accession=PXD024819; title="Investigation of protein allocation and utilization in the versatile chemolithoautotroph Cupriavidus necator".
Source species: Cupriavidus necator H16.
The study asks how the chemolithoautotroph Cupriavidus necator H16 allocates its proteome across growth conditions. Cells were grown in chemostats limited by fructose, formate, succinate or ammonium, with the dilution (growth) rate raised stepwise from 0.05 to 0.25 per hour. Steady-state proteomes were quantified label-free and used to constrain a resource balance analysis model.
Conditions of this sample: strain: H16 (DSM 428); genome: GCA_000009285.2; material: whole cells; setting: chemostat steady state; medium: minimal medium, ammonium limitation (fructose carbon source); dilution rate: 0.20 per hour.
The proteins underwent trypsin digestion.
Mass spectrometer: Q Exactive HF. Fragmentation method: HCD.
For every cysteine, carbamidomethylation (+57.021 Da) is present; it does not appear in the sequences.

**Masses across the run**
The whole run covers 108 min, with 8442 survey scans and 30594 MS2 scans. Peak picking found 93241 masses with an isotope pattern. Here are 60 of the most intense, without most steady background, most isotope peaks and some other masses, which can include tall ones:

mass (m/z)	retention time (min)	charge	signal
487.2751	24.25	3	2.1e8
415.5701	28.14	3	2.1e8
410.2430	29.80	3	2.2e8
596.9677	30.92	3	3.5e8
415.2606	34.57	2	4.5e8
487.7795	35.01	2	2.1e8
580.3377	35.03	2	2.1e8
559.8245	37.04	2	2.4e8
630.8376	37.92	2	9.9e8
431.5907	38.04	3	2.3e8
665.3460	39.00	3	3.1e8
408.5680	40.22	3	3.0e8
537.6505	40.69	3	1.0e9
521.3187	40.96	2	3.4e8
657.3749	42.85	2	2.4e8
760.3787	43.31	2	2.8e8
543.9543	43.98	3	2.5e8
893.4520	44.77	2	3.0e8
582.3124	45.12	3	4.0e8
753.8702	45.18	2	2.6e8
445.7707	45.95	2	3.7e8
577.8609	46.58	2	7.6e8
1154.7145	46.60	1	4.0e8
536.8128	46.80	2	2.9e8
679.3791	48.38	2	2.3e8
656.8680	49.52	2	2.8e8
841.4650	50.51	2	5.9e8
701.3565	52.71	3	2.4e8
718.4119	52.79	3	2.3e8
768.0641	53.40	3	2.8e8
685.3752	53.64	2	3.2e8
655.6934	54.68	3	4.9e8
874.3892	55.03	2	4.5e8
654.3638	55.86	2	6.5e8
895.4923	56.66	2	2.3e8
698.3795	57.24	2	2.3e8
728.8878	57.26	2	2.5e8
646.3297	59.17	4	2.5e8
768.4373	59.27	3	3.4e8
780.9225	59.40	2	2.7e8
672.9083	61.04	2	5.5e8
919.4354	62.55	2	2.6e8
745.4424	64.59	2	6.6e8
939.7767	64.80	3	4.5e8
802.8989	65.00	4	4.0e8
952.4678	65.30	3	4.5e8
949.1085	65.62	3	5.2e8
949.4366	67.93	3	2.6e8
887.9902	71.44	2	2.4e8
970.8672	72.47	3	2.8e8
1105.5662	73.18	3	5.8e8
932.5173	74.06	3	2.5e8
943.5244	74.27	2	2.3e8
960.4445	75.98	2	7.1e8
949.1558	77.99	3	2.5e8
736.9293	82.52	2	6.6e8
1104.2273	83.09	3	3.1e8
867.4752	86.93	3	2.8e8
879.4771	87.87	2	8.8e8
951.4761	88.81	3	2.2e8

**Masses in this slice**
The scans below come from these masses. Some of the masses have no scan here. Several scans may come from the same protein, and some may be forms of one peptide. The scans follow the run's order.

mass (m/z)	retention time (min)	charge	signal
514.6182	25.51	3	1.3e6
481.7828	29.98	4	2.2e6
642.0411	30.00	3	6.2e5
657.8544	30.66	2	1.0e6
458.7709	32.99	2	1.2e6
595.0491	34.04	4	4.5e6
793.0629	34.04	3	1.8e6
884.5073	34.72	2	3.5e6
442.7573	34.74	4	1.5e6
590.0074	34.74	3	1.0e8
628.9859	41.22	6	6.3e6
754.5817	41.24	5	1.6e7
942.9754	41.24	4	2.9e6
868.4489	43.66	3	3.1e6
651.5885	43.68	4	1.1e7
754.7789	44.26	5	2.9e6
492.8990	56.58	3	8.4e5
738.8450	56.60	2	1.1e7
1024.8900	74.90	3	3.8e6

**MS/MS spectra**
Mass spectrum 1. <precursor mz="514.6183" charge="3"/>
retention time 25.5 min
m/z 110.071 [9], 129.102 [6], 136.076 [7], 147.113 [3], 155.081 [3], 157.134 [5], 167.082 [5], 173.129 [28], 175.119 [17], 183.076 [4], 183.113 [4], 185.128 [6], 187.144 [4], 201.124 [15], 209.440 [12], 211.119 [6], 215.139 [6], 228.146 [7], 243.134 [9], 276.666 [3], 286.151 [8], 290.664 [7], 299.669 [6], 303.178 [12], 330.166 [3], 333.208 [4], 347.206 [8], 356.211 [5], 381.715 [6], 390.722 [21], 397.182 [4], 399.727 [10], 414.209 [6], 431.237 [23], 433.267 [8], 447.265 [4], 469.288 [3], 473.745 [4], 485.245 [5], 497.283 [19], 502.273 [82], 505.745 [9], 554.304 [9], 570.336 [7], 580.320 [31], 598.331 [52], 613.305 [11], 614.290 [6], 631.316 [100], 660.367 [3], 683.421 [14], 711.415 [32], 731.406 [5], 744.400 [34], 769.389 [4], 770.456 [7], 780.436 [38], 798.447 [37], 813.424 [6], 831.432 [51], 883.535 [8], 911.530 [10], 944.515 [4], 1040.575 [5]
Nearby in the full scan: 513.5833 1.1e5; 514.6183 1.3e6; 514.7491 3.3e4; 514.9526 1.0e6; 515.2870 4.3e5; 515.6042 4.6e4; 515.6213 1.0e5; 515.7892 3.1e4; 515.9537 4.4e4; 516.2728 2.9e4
Labelled peaks: 631.316: y5 | 502.273: y4 | 598.331: b6 | 831.432: y7 | 780.436: b8-H2O | 798.447: b8 | 744.400: y6 | 711.415: b7 | 580.320: b6-H2O | 173.129: internal LS-CO | 431.237: y3 | 390.722: b8-H2O++ | 497.283: b5 | 175.119: y1 | 201.124: internal LS | 683.421: a7 | 303.178: y2 | 613.305: y5-H2O | 399.727: b8++ | 911.530: b9 | 243.134: internal LE | 883.535: a9 | 347.206: b7-H2O++ | 286.151: y2-NH3 | 290.664: b6-H2O++ | 770.456: a8 | 228.146: b2 | 570.336: a6 | 215.139: internal TL | 614.290: y5-NH3 | 299.669: b6++ | 211.119: b2-NH3 | 414.209: y3-NH3 | 813.424: y7-H2O | 485.245: y4-NH3 | 1040.575: b10 | 356.211: b7++ | 447.265: b9-H2O++ | 944.515: y8 | 187.144: internal TL-CO | 183.113: internal LS-H2O | 330.166: internal SLE | 469.288: a5
Best match: ARPTATLSLEAQQR 99%

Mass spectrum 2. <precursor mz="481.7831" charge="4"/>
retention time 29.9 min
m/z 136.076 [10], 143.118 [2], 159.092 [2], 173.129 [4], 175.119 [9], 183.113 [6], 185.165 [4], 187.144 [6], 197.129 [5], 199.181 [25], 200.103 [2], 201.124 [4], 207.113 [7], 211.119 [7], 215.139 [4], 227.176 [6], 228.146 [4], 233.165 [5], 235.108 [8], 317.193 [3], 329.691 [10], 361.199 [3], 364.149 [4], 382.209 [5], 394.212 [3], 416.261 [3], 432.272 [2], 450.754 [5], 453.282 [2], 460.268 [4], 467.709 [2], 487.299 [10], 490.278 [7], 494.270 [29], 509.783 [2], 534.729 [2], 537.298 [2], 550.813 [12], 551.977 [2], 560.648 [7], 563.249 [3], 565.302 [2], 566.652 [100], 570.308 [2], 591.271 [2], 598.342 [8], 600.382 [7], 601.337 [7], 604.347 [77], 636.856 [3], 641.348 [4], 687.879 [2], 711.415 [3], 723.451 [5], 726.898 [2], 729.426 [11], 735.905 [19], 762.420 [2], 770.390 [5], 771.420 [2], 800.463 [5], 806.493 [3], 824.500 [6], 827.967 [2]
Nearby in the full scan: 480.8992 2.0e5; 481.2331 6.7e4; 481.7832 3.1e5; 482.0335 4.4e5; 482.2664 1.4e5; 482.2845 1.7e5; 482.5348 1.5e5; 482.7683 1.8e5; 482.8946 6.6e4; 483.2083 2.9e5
Labelled peaks: 566.652: y15+++ | 604.347: y16+++ | 494.270: y8++ | 199.181: a2 | 735.905: y13++ | 550.813: y9++ | 329.691: y5++ | 175.119: y1 | 601.337: y10++ | 183.113: internal LS-H2O | 187.144: internal TL-CO | 227.176: b2 | 824.500: b8 | 450.754: y7++ | 197.129: internal TL-H2O | 723.451: b7 | 770.390: y6-NH3 | 173.129: internal LS-CO | 641.348: y5-NH3 | 228.146: internal AR | 201.124: internal LS | 215.139: internal TL | 394.212: y6++ | 806.493: b8-H2O | 636.856: y11++ | 570.308: y4-NH3 | 726.898: y13-H2O++ | 200.103: internal AQ
Best match: LLARPTATLSLEAQQRR 99%

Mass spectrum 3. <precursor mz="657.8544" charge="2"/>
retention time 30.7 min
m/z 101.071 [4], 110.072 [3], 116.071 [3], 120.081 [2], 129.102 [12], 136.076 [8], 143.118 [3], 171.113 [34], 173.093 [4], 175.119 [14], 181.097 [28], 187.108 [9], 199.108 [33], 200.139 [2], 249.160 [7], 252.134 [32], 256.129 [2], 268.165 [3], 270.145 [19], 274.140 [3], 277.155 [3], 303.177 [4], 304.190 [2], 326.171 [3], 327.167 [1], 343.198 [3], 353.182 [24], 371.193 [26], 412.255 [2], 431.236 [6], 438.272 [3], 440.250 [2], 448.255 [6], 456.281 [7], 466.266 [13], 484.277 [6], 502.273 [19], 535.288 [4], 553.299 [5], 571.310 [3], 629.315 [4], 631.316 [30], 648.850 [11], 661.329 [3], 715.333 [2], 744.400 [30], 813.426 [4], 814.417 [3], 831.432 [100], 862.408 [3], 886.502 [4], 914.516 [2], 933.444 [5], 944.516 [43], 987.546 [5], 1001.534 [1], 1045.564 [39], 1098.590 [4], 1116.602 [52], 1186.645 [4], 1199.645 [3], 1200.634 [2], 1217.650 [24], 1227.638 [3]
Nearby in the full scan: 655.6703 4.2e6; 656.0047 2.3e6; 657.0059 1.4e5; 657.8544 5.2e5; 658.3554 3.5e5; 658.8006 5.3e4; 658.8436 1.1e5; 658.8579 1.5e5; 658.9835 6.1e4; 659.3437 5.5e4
Relative to scan 1, the neutral mass is about 227.14 Da lighter. Shared peaks include that scan's y1, y2, y3, y4, y5, y6, y7 and y8. Moved by the same mass: that scan's b5 to 270.145 (b3 here), b6 to 371.193 (b4 here), b7 to 484.277 (b5 here), b8 to 571.310 (b6 here).
Labelled peaks: 831.432: y7 | 1116.602: y10 | 944.516: y8 | 1045.564: y9 | 171.113: a2 | 199.108: b2 | 252.134: b3-H2O | 631.316: y5 | 744.400: y6 | 181.097: b2-H2O | 371.193: b4 | 1217.650: y11 | 353.182: b4-H2O | 270.145: b3 | 502.273: y4 | 175.119: y1 | 466.266: b5-H2O | 648.850: p-H2O++ | 456.281: a5 | 484.277: b5 | 431.236: y3 | 553.299: b6-H2O | 173.093: internal TA | 303.177: y2 | 1098.590: y10-H2O | 101.071: immonium Q | 343.198: a4 | 571.310: b6 | 274.140: internal TAT | 1199.645: y11-H2O | 256.129: internal TAT-H2O
Best match: PTATLSLEAQQR 99%

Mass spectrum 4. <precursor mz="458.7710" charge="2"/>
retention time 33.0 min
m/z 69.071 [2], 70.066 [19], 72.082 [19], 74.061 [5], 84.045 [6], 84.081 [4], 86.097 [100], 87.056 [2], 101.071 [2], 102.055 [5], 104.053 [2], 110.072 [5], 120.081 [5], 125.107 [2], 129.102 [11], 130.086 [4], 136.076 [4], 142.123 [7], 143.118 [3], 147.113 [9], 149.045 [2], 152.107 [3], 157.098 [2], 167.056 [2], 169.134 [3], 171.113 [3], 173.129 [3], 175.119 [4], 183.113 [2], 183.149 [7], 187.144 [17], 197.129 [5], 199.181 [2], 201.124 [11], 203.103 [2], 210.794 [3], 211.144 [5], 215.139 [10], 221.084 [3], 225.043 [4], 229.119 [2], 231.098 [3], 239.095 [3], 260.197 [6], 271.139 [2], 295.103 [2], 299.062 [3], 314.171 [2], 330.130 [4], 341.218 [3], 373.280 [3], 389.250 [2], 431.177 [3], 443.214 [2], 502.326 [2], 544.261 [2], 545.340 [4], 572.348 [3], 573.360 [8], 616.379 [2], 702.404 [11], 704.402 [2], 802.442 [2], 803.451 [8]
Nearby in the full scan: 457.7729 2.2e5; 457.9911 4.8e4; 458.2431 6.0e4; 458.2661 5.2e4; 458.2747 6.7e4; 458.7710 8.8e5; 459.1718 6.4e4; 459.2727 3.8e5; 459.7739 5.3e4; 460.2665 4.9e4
Labelled peaks: 86.097: immonium L/I | 187.144: a2 | 129.102: y1-H2O | 702.404: y6 | 215.139: b2 | 147.113: y1 | 573.360: y5 | 803.451: y7 | 260.197: y2 | 84.045: immonium E-H2O | 197.129: b2-H2O | 102.055: immonium E | 74.061: immonium T | 84.081: immonium K-NH3 | 330.130: internal EAE | 130.086: y1-NH3 | 373.280: y3 | 231.098: internal TE | 431.177: internal TEAE | 443.214: internal EAEI | 502.326: y4 | 203.103: internal TE-CO | 544.261: b5 | 314.171: internal AEI
Best match: LTEAEILK 99%

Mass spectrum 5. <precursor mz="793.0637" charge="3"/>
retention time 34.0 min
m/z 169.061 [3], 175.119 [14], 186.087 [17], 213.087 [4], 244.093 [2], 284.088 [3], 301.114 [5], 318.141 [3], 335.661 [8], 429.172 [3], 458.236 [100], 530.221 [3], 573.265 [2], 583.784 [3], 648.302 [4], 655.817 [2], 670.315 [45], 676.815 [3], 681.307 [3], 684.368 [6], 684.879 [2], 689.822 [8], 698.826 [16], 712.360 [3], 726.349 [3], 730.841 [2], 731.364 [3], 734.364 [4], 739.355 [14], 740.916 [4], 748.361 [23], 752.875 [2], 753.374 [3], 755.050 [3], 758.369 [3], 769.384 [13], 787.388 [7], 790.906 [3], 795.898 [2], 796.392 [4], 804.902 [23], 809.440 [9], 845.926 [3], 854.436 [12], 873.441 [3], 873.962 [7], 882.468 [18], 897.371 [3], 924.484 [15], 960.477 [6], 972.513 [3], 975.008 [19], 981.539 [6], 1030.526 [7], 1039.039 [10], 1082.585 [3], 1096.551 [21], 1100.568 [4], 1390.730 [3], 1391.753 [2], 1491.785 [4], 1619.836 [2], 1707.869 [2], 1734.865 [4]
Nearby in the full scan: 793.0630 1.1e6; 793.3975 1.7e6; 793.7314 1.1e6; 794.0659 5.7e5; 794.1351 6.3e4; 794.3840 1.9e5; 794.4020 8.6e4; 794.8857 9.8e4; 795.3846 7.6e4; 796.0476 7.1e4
Labelled peaks: 458.236: y4 | 670.315: y6 | 804.902: b14++ | 748.361: b13++ | 1096.551: y19++ | 975.008: y17++ | 882.468: y8 | 186.087: b2 | 698.826: b12++ | 924.484: y16++ | 175.119: y1 | 739.355: b13-H2O++ | 769.384: y7 | 854.436: b15++ | 1039.039: y18++ | 809.440: y14++ | 335.661: y6++ | 689.822: b12-H2O++ | 873.962: y15++ | 787.388: p-NH3+++ | 1030.526: y18-NH3++ | 960.477: b17++ | 981.539: y9 | 684.368: y12++ | 301.114: b3 | 740.916: y13++ | 796.392: b14-NH3++ | 648.302: b11++ | 213.087: internal PD | 169.061: b2-NH3 | 530.221: b5 | 897.371: b8 | 429.172: b4 | 845.926: b15-NH3++ | 284.088: b3-NH3 | 1082.585: y10 | 583.784: b10++ | 755.050: y20+++ | 795.898: b14-H2O++ | 1707.869: b15 | 573.265: y5 | 244.093: internal DQ
Best match: NADQTTEHLRETVIVPDPADR 99%

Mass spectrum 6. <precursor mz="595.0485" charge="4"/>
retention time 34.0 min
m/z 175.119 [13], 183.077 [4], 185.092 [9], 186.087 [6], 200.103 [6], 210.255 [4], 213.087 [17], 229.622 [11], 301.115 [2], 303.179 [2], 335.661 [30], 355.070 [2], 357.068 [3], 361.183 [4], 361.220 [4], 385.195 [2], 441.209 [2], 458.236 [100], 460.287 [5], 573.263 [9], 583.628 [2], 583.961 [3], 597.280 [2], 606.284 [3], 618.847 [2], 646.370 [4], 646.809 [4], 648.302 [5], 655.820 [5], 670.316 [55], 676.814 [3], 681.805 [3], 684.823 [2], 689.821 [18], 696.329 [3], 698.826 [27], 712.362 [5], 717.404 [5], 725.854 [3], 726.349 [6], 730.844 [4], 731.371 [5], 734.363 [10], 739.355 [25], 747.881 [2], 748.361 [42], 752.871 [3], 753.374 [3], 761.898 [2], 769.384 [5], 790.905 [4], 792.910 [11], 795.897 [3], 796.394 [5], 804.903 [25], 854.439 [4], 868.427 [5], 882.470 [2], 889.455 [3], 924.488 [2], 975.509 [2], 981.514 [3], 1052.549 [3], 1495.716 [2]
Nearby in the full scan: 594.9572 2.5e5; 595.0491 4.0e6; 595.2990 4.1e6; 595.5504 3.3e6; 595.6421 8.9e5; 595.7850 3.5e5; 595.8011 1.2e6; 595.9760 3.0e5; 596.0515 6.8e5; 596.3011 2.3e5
The same neutral mass as scan 5, in a different charge state and at about the same time. The peaks in common include scan 5's y1, y4, y5, y6, y6++, y7, y8 and y16++.
Labelled peaks: 458.236: y4 | 670.316: y6 | 748.361: b13++ | 335.661: y6++ | 698.826: b12++ | 739.355: b13-H2O++ | 804.903: b14++ | 689.821: b12-H2O++ | 213.087: internal PD | 175.119: y1 | 229.622: y4++ | 185.092: internal PD-CO | 573.263: y5 | 186.087: b2 | 731.371: y19+++ | 648.302: b11++ | 796.394: b14-NH3++ | 769.384: y7 | 854.439: b15++ | 361.183: y3 | 795.897: b14-H2O++ | 882.470: y8 | 441.209: y4-NH3 | 301.115: b3 | 385.195: y7++ | 1495.716: b13 | 924.488: y16++
Best match: NADQTTEHLRETVIVPDPADR 99%

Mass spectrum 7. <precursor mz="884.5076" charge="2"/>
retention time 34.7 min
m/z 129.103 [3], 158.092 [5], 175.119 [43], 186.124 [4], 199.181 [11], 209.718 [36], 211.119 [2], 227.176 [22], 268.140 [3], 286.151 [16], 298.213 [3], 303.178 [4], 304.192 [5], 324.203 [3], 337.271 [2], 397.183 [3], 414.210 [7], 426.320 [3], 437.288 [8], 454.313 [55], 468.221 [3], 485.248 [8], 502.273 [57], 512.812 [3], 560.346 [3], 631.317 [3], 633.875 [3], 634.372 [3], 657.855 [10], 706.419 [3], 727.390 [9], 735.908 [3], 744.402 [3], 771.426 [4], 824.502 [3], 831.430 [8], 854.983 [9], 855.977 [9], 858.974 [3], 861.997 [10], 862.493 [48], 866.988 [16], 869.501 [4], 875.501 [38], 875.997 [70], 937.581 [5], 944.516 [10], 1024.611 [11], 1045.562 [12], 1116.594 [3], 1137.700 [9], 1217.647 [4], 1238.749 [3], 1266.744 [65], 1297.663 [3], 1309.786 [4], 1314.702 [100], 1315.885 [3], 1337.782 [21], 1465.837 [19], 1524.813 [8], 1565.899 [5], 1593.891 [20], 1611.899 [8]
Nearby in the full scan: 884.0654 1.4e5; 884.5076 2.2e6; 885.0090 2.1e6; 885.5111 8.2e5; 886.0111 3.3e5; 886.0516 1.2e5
Compared with scan 2, the neutral mass is about 156.10 Da lighter. Recurring here: that scan's b2, b8 and y1. Shifted by that mass, divided by the ion's charge: scan 2's y13++ to 657.855 (y12++ here).
Labelled peaks: 1314.702: y12 | 875.997: p-NH3++ | 1266.744: b12 | 502.273: y4 | 454.313: b4 | 175.119: y1 | 875.501: p-H2O++ | 227.176: b2 | 1337.782: b13 | 1593.891: b15 | 1465.837: b14 | 286.151: y2-NH3 | 1045.562: y9 | 199.181: a2 | 1024.611: b10 | 657.855: y12++ | 944.516: y8 | 1137.700: b11 | 727.390: y13-NH3++ | 485.248: y4-NH3 | 1524.813: y14-NH3 | 831.430: y7 | 437.288: b4-NH3 | 414.210: y3-NH3 | 158.092: y1-NH3 | 1565.899: a15 | 937.581: b9 | 771.426: y14++ | 1217.647: y11 | 1309.786: a13 | 303.178: y2 | 560.346: b11-H2O++ | 1238.749: a12 | 631.317: y5 | 824.502: b8 | 512.812: b10++ | 634.372: b12++ isotope | 744.402: y6 | 706.419: b7-NH3 | 735.908: y13++ | 298.213: b3 | 426.320: a4 | 1116.594: y10 | 633.875: b12++
Best match: LLARPTATLSLEAQQR 99%

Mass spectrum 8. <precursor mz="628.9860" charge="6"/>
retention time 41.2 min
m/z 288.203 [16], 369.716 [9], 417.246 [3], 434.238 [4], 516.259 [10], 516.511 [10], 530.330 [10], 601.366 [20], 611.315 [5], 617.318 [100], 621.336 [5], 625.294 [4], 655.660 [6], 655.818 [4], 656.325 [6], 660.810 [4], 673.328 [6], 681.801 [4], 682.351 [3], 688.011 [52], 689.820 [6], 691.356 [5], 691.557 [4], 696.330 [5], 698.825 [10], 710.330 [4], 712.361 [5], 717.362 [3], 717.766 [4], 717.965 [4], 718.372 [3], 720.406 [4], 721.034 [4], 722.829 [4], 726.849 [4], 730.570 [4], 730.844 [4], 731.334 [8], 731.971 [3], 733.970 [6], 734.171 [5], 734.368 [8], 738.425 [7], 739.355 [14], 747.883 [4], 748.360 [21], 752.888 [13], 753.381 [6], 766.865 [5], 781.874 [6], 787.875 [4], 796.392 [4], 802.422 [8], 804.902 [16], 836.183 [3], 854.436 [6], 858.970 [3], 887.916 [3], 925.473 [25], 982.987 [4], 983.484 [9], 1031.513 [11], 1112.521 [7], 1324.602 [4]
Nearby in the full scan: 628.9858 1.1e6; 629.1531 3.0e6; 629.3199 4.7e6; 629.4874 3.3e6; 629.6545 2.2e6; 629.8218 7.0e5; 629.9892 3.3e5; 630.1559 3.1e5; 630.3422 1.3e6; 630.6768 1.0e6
Relative to scan 5, this peptide measures about 1391.70 Da heavier. The peaks in common include that scan's b12++, b13++, b14++ and b15++. Moved by the same mass, divided by the ion's charge: scan 5's y6++ to 1031.513 (y18++ here).
Labelled peaks: 617.318: y16+++ | 688.011: y18+++ | 925.473: y16++ | 748.360: b13++ | 601.366: y5 | 804.902: b14++ | 288.203: y2 | 739.355: b13-H2O++ | 1031.513: y18++ | 530.330: y4 | 698.825: b12++ | 369.716: y6++ | 983.484: y17++ isotope | 738.425: y6 | 689.820: b12-H2O++ | 854.436: b15++ | 655.660: y17+++ | 611.315: y10-NH3++ | 982.987: y17++ | 796.392: b14-NH3++ | 434.238: y7++ | 721.034: y19+++ | 417.246: y3
Best match: NADQTTEHLRETVIVPDPADRATIEEEHALELR 90%

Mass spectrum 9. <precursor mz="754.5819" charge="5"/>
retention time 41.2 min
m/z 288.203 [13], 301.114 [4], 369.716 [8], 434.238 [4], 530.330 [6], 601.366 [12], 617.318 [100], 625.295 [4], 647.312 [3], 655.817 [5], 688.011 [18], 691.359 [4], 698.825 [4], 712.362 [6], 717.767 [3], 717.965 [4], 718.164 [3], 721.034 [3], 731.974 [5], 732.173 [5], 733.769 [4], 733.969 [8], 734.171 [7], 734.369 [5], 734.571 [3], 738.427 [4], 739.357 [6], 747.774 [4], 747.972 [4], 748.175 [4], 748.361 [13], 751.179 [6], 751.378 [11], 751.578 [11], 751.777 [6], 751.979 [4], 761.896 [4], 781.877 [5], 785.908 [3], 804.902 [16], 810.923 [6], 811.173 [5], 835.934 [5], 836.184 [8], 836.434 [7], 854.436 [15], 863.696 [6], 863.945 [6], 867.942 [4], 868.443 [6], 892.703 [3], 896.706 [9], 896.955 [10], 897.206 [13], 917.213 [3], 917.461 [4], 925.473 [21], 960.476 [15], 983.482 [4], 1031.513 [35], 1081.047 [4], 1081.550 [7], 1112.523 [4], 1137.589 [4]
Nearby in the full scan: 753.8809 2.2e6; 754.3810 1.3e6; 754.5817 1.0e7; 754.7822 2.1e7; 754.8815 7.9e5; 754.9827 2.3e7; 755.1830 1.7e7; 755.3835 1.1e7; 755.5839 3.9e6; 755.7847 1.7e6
Same neutral mass as scan 8, at another charge and at about the same time. The peaks in common include that scan's y6, y6++, y7++, y16++, y16+++, y18++, y18+++ and y19+++.
Labelled peaks: 617.318: y16+++ | 1031.513: y18++ | 925.473: y16++ | 688.011: y18+++ | 804.902: b14++ | 960.476: b17++ | 854.436: b15++ | 288.203: y2 | 748.361: b13++ | 601.366: y5 | 751.578: p-NH3^5 2nd isotope | 751.378: p-NH3^5 isotope | 369.716: y6++ | 1081.550: y19++ isotope | 530.330: y4 | 739.357: b13-H2O++ | 751.777: p-NH3^5 3rd isotope | 751.179: p-NH3^5 | 868.443: y23+++ | 1081.047: y19++ | 1137.589: y20++ | 434.238: y7++ | 301.114: b3 | 738.427: y6 | 698.825: b12++ | 867.942: y15-H2O++ | 721.034: y19+++
Best match: NADQTTEHLRETVIVPDPADRATIEEEHALELR 90%

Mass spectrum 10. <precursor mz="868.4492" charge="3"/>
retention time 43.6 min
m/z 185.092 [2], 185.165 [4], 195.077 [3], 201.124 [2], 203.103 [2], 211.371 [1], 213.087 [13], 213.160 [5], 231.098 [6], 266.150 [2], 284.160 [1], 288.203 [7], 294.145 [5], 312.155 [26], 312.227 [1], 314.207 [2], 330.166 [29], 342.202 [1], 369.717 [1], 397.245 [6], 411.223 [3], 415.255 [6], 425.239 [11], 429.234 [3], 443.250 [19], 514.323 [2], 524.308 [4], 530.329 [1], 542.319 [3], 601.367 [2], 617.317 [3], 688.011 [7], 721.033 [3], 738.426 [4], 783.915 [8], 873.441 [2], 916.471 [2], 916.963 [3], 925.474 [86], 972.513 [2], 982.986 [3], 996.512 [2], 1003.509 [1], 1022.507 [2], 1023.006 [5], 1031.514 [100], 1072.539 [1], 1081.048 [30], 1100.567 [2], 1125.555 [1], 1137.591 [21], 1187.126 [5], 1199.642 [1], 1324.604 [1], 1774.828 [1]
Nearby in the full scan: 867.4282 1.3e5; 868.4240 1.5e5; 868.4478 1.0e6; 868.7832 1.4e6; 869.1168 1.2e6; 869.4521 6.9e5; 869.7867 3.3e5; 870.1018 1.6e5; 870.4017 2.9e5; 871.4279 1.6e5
Relative to scan 8, the neutral mass is about 1165.55 Da lighter. The peaks in common include scan 8's y2, y4, y5, y6, y6++, y16++, y17++ and y18++.
Labelled peaks: 1031.514: y18++ | 925.474: y16++ | 1081.048: y19++ | 330.166: b3 | 312.155: b3-H2O | 1137.591: y20++ | 443.250: b4 | 213.087: b2-H2O | 425.239: b4-H2O | 783.915: y13++ | 288.203: y2 | 231.098: b2 | 415.255: a4 | 1187.126: y21++ | 213.160: internal VI | 1023.006: y18-NH3++ | 185.165: internal VI-CO | 524.308: b5-H2O | 738.426: y6 | 542.319: b5 | 916.963: y16-NH3++ | 982.986: y17++ | 203.103: a2 | 1022.507: y18-H2O++ | 314.207: internal TVI | 201.124: internal TV | 996.512: y8 | 601.367: y5 | 916.471: y16-H2O++ | 514.323: a5 | 1072.539: y19-NH3++ | 1125.555: y9 | 530.329: y4 | 312.227: internal VIV | 369.717: y6++
Best match: ETVIVPDPADRATIEEEHALELR 99%

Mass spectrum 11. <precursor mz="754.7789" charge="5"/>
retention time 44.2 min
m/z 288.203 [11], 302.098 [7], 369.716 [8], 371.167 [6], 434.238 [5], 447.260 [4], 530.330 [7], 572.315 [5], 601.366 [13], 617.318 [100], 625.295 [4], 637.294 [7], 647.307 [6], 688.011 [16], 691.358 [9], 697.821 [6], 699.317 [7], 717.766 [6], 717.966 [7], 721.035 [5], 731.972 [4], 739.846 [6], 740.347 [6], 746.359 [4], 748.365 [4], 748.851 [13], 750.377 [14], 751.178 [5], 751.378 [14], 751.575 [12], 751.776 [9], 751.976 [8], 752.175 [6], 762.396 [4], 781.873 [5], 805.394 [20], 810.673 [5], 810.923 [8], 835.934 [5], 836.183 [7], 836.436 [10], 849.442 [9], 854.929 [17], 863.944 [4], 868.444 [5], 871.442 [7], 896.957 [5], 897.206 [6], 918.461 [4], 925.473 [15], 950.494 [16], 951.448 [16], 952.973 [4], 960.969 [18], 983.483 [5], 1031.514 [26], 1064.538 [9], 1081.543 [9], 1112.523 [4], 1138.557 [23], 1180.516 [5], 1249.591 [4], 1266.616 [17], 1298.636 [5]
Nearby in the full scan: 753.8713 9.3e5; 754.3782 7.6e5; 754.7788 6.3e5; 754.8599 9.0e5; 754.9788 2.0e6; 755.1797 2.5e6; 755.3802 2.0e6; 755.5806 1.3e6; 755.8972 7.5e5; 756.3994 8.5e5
Compared with scan 9, the neutral mass is about 0.99 Da heavier. The peaks in common include scan 9's y6++, y7++, y16++, y16+++, y18++, y18+++, y19+++ and y23+++. Moved by the same mass, divided by the ion's charge: scan 9's b3 to 302.098, b12++ to 699.317, b13++ to 748.851, b14++ to 805.394, b15++ to 854.929.
Labelled peaks: 617.318: y16+++ | 1031.514: y18++ | 805.394: b14++ | 960.969: b17++ | 1266.616: b23++ | 854.929: b15++ | 688.011: y18+++ | 925.473: y16++ | 751.378: p-NH3^5 | 601.366: y5 | 748.851: b13++ | 751.575: p-NH3^5 isotope | 288.203: y2 | 751.776: p-NH3^5 2nd isotope | 369.716: y6++ | 751.976: p-NH3^5 3rd isotope | 699.317: b12++ | 530.330: y4 | 302.098: b3 | 740.347: b13-H2O++ isotope | 739.846: b13-H2O++ | 721.035: y19+++ | 751.178: p-H2O^5 | 434.238: y7++ | 868.444: y23+++
Best match: N(deam)ADQTTEHLRETVIVPDPADRATIEEEHALELR 85%

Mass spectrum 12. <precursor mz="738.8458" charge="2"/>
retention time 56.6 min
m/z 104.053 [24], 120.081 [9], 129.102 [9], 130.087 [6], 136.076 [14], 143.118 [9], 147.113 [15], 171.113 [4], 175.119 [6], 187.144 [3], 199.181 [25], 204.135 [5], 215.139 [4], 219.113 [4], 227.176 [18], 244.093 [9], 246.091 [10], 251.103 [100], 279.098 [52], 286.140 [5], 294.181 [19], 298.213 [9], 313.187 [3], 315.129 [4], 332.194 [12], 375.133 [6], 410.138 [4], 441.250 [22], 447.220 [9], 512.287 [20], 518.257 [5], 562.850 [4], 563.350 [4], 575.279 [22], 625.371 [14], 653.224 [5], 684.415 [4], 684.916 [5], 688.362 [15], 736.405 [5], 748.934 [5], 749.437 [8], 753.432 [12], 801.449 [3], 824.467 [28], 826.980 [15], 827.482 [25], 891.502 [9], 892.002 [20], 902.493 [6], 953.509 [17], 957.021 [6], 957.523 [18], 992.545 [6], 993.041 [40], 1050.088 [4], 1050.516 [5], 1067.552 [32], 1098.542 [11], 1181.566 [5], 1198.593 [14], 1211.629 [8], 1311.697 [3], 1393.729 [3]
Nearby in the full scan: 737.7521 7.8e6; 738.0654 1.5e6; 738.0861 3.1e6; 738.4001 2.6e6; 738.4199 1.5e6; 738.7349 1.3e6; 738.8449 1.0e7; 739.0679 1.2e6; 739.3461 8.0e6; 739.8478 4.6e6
Labelled peaks: 251.103: a2 | 279.098: b2 | 1067.552: y9 | 824.467: y7 | 104.053: immonium M | 441.250: y3 | 512.287: y4 | 294.181: y2 | 953.509: y8 | 147.113: y1 | 1198.593: y10 | 136.076: immonium Y | 625.371: y5 | 753.432: y6 | 246.091: internal MN | 120.081: immonium F | 129.102: y1-H2O | 244.093: internal NE | 130.087: y1-NH3 | 375.133: internal MNE | 653.224: b5 | 1050.516: y9-NH3 | 1181.566: y10-NH3 | 736.405: y6-NH3 | 315.129: internal NEA | 219.113: internal AF | 410.138: b3 | 313.187: internal AQL
Best match: DYMNEAQLAFFK 99%

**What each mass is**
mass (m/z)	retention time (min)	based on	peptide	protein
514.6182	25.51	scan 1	ARPTATLSLEAQQR	dksA1
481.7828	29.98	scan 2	LLARPTATLSLEAQQRR	dksA1
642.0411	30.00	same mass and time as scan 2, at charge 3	LLARPTATLSLEAQQRR	dksA1
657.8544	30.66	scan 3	PTATLSLEAQQR	dksA1
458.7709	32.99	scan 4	LTEAEILK	dksA1
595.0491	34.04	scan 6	NADQTTEHLRETVIVPDPADR	dksA1
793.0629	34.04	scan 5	NADQTTEHLRETVIVPDPADR	dksA1
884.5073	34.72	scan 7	LLARPTATLSLEAQQR	dksA1
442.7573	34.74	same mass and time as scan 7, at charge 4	LLARPTATLSLEAQQR	dksA1
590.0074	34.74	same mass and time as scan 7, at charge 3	LLARPTATLSLEAQQR	dksA1
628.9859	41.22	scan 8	NADQTTEHLRETVIVPDPADRATIEEEHALELR	dksA1
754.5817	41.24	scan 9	NADQTTEHLRETVIVPDPADRATIEEEHALELR	dksA1
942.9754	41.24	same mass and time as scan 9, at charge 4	NADQTTEHLRETVIVPDPADRATIEEEHALELR	dksA1
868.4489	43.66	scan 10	ETVIVPDPADRATIEEEHALELR	dksA1
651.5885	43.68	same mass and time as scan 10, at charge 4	ETVIVPDPADRATIEEEHALELR	dksA1
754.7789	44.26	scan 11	N(deam)ADQTTEHLRETVIVPDPADRATIEEEHALELR	dksA1
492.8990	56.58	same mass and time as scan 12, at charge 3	DYMNEAQLAFFK	dksA1
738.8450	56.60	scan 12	DYMNEAQLAFFK	dksA1
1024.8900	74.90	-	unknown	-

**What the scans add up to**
- Scans 1, 2, 3, 4, 5, 6, 7, 8, 9, 10, 11 and 12: 9 peptides of RNA polymerase-binding transcription factor DksA (dksA1, Q0KF75). These scans cover residues 96-103, 108-119, 132-164 and 203-219 of its 228 residues.